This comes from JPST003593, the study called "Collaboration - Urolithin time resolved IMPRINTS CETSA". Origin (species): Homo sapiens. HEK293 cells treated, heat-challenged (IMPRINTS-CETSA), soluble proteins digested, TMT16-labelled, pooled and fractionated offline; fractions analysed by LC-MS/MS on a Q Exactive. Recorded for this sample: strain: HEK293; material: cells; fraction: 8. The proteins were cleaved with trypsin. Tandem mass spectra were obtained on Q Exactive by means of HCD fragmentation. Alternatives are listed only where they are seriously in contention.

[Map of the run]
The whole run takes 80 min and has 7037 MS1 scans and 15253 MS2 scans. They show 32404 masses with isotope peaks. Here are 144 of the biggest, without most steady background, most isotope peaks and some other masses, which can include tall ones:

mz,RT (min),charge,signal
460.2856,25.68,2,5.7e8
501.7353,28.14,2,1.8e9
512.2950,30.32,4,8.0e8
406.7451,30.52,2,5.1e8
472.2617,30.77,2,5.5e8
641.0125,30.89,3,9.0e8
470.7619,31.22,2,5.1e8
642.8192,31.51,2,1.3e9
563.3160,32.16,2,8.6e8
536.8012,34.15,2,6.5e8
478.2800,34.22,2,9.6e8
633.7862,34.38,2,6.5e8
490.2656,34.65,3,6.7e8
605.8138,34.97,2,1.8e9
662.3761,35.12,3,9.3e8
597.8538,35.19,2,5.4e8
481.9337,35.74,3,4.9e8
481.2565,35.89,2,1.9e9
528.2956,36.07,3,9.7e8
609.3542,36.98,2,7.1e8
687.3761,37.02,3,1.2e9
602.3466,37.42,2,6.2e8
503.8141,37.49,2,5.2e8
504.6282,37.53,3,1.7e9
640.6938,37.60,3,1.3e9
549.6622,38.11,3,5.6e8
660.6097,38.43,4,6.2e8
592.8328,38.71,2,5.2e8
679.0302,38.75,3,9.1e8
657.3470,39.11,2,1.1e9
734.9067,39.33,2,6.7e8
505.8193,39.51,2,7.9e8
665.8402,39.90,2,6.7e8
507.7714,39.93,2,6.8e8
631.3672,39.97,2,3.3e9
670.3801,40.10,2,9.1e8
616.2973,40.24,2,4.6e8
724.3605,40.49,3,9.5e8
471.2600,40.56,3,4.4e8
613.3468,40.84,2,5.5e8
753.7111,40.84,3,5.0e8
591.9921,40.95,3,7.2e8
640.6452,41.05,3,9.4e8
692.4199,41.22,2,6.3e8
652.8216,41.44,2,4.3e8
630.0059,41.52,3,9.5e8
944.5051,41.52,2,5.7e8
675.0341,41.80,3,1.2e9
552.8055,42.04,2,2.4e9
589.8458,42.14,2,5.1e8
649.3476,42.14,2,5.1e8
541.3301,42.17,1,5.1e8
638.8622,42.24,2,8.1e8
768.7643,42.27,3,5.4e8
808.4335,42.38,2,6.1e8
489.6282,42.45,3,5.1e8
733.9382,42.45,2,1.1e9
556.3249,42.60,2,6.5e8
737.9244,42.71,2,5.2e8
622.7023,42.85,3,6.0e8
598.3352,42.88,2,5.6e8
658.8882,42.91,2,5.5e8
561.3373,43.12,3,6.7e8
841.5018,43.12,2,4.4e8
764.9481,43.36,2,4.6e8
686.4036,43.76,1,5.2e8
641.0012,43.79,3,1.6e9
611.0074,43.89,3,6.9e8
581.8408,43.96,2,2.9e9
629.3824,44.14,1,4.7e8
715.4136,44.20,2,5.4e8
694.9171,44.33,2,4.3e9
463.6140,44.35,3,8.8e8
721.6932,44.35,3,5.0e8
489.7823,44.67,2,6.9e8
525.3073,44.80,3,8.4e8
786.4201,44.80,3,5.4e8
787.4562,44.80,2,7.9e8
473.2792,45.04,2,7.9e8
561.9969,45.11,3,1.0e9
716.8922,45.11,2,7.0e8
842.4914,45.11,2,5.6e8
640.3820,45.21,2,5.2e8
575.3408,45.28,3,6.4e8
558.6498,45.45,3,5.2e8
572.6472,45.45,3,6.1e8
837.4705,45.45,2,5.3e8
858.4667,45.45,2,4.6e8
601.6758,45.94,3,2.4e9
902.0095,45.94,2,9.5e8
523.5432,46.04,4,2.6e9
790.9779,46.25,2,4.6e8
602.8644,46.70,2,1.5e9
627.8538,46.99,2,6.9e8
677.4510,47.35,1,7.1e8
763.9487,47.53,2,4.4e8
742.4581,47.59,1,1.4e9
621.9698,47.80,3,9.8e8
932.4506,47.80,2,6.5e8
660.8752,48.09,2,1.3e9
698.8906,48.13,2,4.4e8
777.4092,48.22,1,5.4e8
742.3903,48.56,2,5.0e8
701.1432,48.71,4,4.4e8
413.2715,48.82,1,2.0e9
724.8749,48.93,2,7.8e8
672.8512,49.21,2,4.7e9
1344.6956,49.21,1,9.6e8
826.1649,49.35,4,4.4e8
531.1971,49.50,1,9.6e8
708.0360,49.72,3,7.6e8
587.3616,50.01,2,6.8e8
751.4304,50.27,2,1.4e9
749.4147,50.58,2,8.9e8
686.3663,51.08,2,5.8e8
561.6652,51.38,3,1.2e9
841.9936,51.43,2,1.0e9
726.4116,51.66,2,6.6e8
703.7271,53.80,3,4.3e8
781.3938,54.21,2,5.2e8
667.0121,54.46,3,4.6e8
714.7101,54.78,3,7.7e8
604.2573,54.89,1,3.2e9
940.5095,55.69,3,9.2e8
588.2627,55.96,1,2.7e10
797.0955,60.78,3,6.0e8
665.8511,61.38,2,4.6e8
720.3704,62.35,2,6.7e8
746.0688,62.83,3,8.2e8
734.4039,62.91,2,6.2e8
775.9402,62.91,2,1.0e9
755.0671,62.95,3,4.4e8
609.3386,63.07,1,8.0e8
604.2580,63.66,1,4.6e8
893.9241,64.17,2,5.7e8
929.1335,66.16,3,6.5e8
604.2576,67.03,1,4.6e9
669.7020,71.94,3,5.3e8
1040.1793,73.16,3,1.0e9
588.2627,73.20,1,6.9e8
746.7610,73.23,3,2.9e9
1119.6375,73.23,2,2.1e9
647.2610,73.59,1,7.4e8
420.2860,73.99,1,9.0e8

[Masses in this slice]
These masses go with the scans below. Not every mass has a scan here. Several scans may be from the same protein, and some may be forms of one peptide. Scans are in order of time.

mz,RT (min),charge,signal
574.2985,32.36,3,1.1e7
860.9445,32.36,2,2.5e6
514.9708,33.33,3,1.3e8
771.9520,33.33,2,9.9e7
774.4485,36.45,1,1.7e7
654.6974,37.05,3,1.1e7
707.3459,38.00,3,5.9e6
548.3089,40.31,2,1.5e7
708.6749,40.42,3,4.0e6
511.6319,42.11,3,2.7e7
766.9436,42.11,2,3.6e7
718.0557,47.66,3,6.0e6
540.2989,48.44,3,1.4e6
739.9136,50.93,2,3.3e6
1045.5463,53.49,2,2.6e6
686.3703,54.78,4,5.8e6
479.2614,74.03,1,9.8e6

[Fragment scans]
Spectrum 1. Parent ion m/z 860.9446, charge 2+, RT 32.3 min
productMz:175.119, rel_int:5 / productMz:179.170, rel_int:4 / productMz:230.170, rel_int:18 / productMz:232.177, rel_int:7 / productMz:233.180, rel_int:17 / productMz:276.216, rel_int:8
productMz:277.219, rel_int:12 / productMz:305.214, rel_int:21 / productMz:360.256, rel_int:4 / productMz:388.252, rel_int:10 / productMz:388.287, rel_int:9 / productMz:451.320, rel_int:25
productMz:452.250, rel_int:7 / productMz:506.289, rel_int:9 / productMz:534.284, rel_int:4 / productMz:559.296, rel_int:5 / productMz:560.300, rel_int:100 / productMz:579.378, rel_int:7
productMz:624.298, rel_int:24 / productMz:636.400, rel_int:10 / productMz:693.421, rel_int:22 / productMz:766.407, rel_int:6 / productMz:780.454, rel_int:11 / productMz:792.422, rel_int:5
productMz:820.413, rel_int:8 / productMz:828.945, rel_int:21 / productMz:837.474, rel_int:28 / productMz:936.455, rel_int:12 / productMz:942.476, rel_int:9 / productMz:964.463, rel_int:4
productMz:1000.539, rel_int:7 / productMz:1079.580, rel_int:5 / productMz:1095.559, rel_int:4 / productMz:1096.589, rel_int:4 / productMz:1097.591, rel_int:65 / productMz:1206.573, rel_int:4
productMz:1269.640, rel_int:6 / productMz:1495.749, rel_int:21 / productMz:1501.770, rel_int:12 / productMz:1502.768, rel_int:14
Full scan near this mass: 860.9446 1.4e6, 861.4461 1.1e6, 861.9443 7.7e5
Annotation:
  451.320 y1
  579.378 y2
  636.400 y3
  693.421 y4
  780.454 y5
  837.474 y6
  1000.539 y7
  1097.591 y8
  1269.640 y10
  452.250 b1
  624.298 b3
  1079.580 y8-H2O
  560.300 b3-CH4SO
  820.413 b5-CH4SO
  1206.573 b10-CH4SO
  828.945 prec-CH4SO^2+
  305.214 cleaved tag
Peptide call: (tmtpro)-M(ox)GDPYGSGGQK(tmtpro) (0.99)

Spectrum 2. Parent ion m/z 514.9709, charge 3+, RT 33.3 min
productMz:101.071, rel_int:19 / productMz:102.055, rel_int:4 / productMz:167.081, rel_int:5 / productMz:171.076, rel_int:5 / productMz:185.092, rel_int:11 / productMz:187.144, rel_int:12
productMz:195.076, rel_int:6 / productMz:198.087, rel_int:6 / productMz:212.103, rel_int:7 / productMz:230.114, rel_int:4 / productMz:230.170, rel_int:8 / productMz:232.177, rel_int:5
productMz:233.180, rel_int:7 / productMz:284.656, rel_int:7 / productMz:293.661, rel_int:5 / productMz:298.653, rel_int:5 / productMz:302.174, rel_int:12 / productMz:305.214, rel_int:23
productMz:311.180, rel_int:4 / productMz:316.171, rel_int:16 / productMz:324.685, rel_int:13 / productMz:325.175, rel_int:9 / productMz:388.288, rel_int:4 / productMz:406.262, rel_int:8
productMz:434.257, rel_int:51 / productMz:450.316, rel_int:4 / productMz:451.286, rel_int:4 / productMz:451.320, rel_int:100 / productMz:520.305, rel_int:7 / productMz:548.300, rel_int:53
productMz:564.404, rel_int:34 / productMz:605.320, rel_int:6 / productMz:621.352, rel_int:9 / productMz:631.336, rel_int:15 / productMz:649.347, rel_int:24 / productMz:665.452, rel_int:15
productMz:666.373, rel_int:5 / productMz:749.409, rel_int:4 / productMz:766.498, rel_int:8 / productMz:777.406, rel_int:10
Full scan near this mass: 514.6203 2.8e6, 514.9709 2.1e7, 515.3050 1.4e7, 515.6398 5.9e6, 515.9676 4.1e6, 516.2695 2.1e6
Annotation:
  451.320 y1
  564.404 y2
  665.452 y3
  766.498 y4
  434.257 b1
  548.300 b2
  649.347 b3
  777.406 b4
  631.336 b3-H2O
  406.262 a1
  520.305 a2
  621.352 a3
  749.409 a4
  212.103 internal TQ-H2O
  230.114 internal TQ
  101.071 Q immonium
  102.055 E immonium
  305.214 cleaved tag
Peptide call: (tmtpro)-ENTQTTIK(tmtpro) (0.99)

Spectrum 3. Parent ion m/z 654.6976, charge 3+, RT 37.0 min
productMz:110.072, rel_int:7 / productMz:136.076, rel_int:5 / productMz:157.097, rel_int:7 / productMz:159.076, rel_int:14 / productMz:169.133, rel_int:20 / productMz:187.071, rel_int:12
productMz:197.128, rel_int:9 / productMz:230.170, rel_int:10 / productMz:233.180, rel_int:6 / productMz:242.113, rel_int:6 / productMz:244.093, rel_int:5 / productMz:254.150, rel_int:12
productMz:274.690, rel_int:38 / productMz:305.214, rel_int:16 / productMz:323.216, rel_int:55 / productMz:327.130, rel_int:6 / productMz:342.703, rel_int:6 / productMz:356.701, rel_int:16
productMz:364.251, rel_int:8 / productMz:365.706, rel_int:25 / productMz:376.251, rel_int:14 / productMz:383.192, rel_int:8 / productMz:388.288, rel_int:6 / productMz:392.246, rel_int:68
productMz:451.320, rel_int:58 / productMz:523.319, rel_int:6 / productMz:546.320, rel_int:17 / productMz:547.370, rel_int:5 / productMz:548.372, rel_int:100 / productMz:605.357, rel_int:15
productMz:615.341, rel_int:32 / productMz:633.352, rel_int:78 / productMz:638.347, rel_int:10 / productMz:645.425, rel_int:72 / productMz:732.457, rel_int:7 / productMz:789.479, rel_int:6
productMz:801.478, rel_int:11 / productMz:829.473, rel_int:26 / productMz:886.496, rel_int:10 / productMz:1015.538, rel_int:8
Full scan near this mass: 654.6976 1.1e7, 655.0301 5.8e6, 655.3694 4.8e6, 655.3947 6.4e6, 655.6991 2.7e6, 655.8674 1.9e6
Annotation:
  451.320 y1
  548.372 y2
  274.690 y2^2+
  645.425 y3
  323.216 y3^2+
  732.457 y4
  789.479 y5
  392.246 b1
  546.320 b3
  633.352 b4
  829.473 b6
  886.496 b7
  1015.538 b8
  615.341 b4-H2O
  364.251 a1
  605.357 a4
  801.478 a6
  157.097 internal VG
  159.076 internal GT
  169.133 internal PV-CO
  187.071 internal GE
  197.128 internal PV
  242.113 internal PGS
  244.093 internal GEG
  254.150 internal PVG
  383.192 internal PVGE
  305.214 cleaved tag
Peptide call: (tmtpro)-SPGSPVGEGTGSPPK(tmtpro) (0.99)

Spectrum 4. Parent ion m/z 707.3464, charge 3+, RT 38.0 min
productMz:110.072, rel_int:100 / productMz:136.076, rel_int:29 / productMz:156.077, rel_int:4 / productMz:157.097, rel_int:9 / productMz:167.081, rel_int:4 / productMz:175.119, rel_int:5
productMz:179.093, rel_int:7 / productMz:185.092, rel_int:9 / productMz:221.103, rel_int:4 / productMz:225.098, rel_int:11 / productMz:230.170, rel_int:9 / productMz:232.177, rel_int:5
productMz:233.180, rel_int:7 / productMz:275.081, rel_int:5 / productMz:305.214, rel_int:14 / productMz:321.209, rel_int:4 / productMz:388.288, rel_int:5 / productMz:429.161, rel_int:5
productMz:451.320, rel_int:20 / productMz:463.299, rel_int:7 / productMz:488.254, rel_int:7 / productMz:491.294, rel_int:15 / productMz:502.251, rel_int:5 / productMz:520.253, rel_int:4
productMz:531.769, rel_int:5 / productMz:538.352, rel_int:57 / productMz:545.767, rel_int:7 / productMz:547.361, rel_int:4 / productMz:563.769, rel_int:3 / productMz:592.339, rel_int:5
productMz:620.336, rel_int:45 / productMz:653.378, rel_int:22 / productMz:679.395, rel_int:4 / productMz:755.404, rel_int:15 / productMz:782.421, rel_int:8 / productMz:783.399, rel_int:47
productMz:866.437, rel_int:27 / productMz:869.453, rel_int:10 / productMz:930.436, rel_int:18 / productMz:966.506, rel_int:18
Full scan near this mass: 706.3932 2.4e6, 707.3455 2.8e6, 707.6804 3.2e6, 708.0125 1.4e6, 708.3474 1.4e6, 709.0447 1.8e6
Annotation:
  451.320 y1
  538.352 y2
  653.378 y3
  782.421 y4
  869.453 y5
  966.506 y6
  491.294 b1
  620.336 b2
  783.399 b3
  930.436 b4
  866.437 b4-CH4SO
  463.299 a1
  592.339 a2
  755.404 a3
  157.097 internal SP-CO
  167.081 internal SP-H2O
  185.092 internal SP
  225.098 internal HS
  429.161 internal PSEN(deam)
  110.072 H immonium
  136.076 Y immonium
  305.214 cleaved tag
Peptide call: (tmtpro)-WEYM(ox)HSPSEN(deam)SK(tmtpro) (0.99)

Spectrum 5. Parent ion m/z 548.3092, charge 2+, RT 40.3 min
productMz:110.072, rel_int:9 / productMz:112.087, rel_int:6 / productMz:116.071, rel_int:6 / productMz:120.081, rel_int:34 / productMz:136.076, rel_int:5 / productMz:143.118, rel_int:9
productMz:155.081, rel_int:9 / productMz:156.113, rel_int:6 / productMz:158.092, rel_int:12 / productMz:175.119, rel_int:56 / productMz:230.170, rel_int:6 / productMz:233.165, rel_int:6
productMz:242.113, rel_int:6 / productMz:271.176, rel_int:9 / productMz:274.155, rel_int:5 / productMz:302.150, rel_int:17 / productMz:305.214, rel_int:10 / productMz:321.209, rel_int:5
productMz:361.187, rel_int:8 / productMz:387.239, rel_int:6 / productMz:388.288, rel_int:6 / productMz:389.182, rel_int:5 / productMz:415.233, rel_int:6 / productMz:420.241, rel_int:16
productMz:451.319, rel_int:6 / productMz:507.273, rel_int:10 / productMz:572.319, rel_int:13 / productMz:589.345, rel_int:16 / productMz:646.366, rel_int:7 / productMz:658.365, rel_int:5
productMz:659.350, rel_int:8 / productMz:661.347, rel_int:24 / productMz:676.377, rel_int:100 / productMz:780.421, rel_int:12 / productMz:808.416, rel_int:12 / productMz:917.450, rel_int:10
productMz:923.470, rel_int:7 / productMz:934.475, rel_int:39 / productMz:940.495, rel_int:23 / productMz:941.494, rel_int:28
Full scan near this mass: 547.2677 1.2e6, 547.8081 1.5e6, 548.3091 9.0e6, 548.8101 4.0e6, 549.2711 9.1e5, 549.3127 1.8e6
Annotation:
  175.119 y1
  589.345 y5
  676.377 y6
  420.241 b1
  507.273 b2
  661.347 b4
  808.416 b5
  158.092 y1-NH3
  271.176 y2-NH3
  572.319 y5-NH3
  658.365 y6-H2O
  659.350 y6-NH3
  780.421 a5
  155.081 internal PG
  242.113 internal SPG
  302.150 internal PGF
  389.182 internal SPGF
  415.233 internal PGFL
  112.087 R-NH3 immonium
  120.081 F immonium
  305.214 cleaved tag
Peptide call: (tmtpro)-DSPGFLR (0.99)

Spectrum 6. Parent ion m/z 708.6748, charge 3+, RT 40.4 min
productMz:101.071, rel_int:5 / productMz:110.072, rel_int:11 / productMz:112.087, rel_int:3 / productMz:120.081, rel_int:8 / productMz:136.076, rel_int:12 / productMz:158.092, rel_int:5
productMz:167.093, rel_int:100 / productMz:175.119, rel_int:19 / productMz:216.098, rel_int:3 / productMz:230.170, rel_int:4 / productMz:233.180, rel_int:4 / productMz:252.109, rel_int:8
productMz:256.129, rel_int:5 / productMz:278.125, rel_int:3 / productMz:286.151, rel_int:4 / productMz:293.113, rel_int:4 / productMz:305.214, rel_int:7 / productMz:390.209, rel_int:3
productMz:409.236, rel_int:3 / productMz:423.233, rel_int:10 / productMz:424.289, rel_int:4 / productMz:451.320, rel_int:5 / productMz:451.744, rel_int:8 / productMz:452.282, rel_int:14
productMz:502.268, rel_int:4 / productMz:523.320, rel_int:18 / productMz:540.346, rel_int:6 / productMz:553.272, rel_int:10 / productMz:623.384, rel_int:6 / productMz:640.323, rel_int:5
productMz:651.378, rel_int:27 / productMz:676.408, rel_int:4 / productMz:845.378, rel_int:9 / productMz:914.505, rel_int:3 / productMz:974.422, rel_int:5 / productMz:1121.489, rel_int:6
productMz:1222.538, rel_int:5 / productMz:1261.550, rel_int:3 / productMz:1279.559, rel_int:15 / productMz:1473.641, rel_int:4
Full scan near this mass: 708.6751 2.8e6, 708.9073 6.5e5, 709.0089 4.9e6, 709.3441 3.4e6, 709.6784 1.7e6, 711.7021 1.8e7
Annotation:
  175.119 y1
  390.209 y3
  553.272 y4
  845.378 y6
  974.422 y7
  1121.489 y8
  1222.538 y9
  1279.559 y10
  1473.641 y11
  452.282 b1
  523.320 b2
  651.378 b3
  423.233 b4^2+
  451.744 b5^2+
  502.268 b6^2+
  640.323 b8^2+
  158.092 y1-NH3
  286.151 y2-NH3
  1261.550 y10-H2O
  424.289 a1
  623.384 a3
  216.098 internal SQ
  252.109 internal H(cam)G
  293.113 internal EY
  101.071 Q immonium
  110.072 H immonium
  112.087 R-NH3 immonium
  120.081 F immonium
  136.076 Y immonium
  305.214 cleaved tag
Peptide call: (tmtpro)-FAQH(cam)GTFEYEYSQR (0.90)

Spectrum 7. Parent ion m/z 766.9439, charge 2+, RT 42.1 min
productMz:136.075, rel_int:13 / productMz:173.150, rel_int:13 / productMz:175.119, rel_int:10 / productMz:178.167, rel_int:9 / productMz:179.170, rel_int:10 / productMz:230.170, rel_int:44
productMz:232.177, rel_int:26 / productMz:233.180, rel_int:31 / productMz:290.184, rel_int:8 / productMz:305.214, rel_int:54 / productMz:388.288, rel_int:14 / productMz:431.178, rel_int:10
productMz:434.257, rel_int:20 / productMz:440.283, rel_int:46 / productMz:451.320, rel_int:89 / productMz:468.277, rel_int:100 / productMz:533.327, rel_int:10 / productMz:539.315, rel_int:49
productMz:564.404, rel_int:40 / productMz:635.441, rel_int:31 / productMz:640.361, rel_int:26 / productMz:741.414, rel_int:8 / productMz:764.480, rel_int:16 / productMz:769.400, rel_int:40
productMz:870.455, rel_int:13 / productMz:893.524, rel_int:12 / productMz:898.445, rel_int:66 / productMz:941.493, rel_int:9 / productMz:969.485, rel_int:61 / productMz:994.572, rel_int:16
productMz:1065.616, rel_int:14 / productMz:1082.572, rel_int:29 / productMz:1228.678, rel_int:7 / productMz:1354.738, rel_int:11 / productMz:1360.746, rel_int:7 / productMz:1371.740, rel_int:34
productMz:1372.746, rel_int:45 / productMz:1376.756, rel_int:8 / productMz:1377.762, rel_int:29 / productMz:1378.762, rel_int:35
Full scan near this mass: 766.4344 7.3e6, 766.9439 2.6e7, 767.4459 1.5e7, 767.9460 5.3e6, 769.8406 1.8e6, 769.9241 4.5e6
Annotation:
  451.320 y1
  564.404 y2
  635.441 y3
  764.480 y4
  893.524 y5
  994.572 y6
  1065.616 y7
  468.277 b1
  539.315 b2
  640.361 b3
  769.400 b4
  898.445 b5
  969.485 b6
  1082.572 b7
  440.283 a1
  741.414 a4
  870.455 a5
  941.493 a6
  431.178 internal ATEE
  136.075 Y immonium
  305.214 cleaved tag
Peptide call: (tmtpro)-YATEEALK(tmtpro) (0.99)

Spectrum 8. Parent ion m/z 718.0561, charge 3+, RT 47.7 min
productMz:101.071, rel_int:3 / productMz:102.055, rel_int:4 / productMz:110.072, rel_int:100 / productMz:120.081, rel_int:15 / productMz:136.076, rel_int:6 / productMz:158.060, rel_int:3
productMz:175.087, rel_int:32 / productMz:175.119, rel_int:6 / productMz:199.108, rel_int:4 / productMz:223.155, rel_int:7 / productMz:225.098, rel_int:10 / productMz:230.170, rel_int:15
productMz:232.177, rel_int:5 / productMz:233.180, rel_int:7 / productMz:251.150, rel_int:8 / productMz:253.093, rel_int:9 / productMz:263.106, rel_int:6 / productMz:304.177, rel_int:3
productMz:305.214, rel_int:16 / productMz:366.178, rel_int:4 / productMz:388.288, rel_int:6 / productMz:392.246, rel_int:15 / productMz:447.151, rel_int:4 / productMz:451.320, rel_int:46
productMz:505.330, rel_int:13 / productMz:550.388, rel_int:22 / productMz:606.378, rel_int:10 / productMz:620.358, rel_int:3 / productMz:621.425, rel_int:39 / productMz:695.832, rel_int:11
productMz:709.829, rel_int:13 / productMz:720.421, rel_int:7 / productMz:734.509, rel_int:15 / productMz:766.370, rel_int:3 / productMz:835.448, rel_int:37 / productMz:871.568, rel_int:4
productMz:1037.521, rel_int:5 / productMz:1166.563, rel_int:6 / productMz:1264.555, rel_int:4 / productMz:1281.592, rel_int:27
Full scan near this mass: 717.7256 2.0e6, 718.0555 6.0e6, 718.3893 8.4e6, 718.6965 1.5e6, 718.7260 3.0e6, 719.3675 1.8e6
Annotation: none made
Peptide call: not identified

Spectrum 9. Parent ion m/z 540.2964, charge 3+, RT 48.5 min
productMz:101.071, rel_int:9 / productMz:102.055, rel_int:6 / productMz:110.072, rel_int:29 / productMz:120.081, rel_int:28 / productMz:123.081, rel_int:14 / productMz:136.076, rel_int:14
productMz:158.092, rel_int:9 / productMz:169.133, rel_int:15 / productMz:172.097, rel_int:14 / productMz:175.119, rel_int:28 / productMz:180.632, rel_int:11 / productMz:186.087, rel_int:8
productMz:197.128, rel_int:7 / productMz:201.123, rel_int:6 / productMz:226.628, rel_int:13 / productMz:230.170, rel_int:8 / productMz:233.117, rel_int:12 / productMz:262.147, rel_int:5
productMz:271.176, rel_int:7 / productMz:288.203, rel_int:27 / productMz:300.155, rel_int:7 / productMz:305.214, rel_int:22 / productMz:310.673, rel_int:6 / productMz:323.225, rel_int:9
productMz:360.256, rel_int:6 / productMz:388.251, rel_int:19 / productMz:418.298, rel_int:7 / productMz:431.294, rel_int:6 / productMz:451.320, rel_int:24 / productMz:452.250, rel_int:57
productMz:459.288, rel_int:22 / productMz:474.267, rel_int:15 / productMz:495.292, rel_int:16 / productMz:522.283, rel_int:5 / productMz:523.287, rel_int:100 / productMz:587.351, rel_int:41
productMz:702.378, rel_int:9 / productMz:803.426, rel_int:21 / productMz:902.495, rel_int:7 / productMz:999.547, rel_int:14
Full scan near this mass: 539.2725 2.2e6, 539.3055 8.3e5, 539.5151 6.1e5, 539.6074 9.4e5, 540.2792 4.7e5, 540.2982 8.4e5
Annotation:
  175.119 y1
  288.203 y2
  474.267 y4
  587.351 y5
  702.378 y6
  803.426 y7
  902.495 y8
  999.547 y9
  452.250 b1
  523.287 b2
  158.092 y1-NH3
  271.176 y2-NH3
  459.288 b2-CH4SO
  495.292 a2
  169.133 internal PV-CO
  197.128 internal PV
  201.123 internal VT
  300.155 internal LGE
  102.055 E immonium
  305.214 cleaved tag
Peptide call: (tmtpro)-M(ox)APPVTDLGELR (0.99)

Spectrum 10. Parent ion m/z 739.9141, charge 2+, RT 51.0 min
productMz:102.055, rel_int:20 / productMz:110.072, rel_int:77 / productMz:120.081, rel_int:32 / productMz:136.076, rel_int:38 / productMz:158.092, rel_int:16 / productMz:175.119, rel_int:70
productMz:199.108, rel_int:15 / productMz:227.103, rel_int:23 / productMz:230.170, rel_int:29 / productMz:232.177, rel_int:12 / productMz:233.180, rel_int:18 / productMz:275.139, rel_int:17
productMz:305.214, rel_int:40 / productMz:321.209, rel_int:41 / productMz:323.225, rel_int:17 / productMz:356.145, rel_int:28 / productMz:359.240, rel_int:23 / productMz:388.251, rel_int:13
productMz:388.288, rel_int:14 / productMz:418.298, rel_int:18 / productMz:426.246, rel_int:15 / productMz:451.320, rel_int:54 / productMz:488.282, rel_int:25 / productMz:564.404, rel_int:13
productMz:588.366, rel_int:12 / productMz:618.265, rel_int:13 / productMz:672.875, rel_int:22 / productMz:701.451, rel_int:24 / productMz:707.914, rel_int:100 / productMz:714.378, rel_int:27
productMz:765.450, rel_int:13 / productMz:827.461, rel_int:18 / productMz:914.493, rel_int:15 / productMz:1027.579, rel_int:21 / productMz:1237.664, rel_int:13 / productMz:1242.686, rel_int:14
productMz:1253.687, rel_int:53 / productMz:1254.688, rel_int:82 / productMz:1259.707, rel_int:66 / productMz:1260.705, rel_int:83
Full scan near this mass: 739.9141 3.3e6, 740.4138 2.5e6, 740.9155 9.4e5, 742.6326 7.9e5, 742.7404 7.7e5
Annotation:
  175.119 y1
  359.240 y3
  488.282 y4
  714.378 y6
  827.461 y7
  914.493 y8
  1027.579 y9
  765.450 b4
  158.092 y1-NH3
  588.366 b3-CH4SO
  701.451 b4-CH4SO
  707.914 prec-CH4SO^2+
  102.055 E immonium
  305.214 cleaved tag
Peptide call: (tmtpro)-M(ox)LSLPEELAR (0.99)

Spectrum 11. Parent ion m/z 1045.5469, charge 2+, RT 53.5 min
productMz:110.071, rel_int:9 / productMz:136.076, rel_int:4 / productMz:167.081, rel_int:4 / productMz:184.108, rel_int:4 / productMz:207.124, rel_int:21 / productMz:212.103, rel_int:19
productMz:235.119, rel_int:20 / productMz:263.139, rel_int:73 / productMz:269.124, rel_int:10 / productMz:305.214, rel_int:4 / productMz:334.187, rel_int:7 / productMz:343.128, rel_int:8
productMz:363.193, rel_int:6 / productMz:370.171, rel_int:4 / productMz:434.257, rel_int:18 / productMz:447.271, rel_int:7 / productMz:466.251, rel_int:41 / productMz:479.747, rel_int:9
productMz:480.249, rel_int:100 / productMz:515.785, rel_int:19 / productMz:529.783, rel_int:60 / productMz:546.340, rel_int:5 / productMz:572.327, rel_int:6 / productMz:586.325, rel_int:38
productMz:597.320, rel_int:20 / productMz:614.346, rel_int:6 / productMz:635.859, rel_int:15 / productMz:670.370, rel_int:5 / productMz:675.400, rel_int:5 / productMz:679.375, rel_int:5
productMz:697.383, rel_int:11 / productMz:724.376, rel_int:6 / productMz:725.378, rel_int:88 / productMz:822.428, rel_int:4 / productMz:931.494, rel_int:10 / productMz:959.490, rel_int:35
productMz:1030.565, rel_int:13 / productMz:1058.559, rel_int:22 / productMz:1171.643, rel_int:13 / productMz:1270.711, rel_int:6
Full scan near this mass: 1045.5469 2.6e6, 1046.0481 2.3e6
Annotation:
  263.139 y2
  434.257 b1
  597.320 b2
  725.378 b3
  822.428 b4
  959.490 b5
  1058.559 b6
  1171.643 b7
  1270.711 b8
  635.859 b8^2+
  679.375 b9^2+
  670.370 b9-H2O^2+
  697.383 a3
  931.494 a5
  1030.565 a6
  184.108 internal PN-CO
  207.124 internal PH-CO
  212.103 internal PN
  235.119 internal PH
  269.124 internal GPN
  334.187 internal PHV
  370.171 internal TGPN
  447.271 internal PHVI
  546.340 internal PHVIV
  110.071 H immonium
  136.076 Y immonium
  305.214 cleaved tag
Peptide call: (tmtpro)-EYQPHVIVSTTGPNPF (0.99)

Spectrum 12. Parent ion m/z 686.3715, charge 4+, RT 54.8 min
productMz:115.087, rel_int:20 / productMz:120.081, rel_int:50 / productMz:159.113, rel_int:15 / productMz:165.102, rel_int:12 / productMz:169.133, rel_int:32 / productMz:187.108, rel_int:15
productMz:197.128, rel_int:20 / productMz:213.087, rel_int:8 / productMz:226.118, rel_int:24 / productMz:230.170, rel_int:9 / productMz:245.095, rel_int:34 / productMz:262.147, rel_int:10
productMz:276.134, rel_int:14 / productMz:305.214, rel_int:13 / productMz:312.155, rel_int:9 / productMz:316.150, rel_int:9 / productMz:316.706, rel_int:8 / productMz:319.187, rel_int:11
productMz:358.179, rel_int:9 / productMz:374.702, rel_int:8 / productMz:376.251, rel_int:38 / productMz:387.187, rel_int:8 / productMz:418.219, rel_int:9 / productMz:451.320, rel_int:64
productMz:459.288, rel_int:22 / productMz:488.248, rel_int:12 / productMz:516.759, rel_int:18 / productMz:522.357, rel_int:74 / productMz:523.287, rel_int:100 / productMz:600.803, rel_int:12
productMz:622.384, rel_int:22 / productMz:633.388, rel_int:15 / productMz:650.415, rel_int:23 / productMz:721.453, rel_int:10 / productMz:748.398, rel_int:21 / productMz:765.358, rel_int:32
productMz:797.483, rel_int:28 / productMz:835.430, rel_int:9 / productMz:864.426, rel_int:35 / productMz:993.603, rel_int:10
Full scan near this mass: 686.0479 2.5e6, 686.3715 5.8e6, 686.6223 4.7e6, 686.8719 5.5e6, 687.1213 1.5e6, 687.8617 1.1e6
Annotation:
  451.320 y1
  522.357 y2
  650.415 y3
  797.483 y4
  993.603 y6
  376.251 b1
  523.287 b2
  748.398 b4
  835.430 b5
  633.388 y3-NH3
  459.288 b2-CH4SO
  159.113 internal VS-CO
  169.133 internal PV-CO
  187.108 internal VS
  197.128 internal PV
  213.087 internal DP
  226.118 internal PQ
  245.095 internal M(ox)P
  276.134 internal FQ
  312.155 internal VDP
  316.150 internal SVE
  387.187 internal SVEA
  120.081 F immonium
  305.214 cleaved tag
Peptide call: (tmtpro)-AM(ox)PQSGTGVSVEAVDPVFQAK(tmtpro) (0.90)

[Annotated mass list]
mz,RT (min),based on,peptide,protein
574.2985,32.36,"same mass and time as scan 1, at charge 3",(tmtpro)-M(ox)GDPYGSGGQK(tmtpro),SFPQ
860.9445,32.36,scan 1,(tmtpro)-M(ox)GDPYGSGGQK(tmtpro),SFPQ
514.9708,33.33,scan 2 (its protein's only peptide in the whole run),(tmtpro)-ENTQTTIK(tmtpro),HNRNPK (rests on one peptide)
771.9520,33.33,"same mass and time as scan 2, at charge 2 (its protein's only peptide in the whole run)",(tmtpro)-ENTQTTIK(tmtpro),HNRNPK (rests on one peptide)
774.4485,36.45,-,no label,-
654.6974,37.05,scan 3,(tmtpro)-SPGSPVGEGTGSPPK(tmtpro),ADD1
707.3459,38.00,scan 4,(tmtpro)-WEYM(ox)HSPSEN(deam)SK(tmtpro),CPOX
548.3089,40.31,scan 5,(tmtpro)-DSPGFLR,HECTD1
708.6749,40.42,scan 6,(tmtpro)-FAQH(cam)GTFEYEYSQR,SFPQ
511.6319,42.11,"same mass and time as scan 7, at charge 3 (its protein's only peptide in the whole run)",(tmtpro)-YATEEALK(tmtpro),UBE2H (rests on one peptide)
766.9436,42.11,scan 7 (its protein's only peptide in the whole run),(tmtpro)-YATEEALK(tmtpro),UBE2H (rests on one peptide)
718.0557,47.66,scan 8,no label,-
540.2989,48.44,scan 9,(tmtpro)-M(ox)APPVTDLGELR,CPOX
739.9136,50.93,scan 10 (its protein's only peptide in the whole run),(tmtpro)-M(ox)LSLPEELAR,PDP1 (rests on one peptide)
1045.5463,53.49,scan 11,(tmtpro)-EYQPHVIVSTTGPNPF,ADD1
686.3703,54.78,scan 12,(tmtpro)-AM(ox)PQSGTGVSVEAVDPVFQAK(tmtpro),PSMD14
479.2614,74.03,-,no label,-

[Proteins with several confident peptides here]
- Scans 1 and 6: 2 peptides of Splicing factor, proline- and glutamine-rich (SFPQ, P23246). These scans cover residues 480-493 and 620-630 of its 707 residues.
- Scans 3 and 11: 2 peptides of Alpha-adducin (ADD1, P35611). These scans cover residues 355-369 and 549-564 of its 737 residues.
- Scans 4 and 9: 2 peptides of Oxygen-dependent coproporphyrinogen-III oxidase, mitochondrial (CPOX, P36551). These scans cover residues 131-142 and 427-438 of its 454 residues.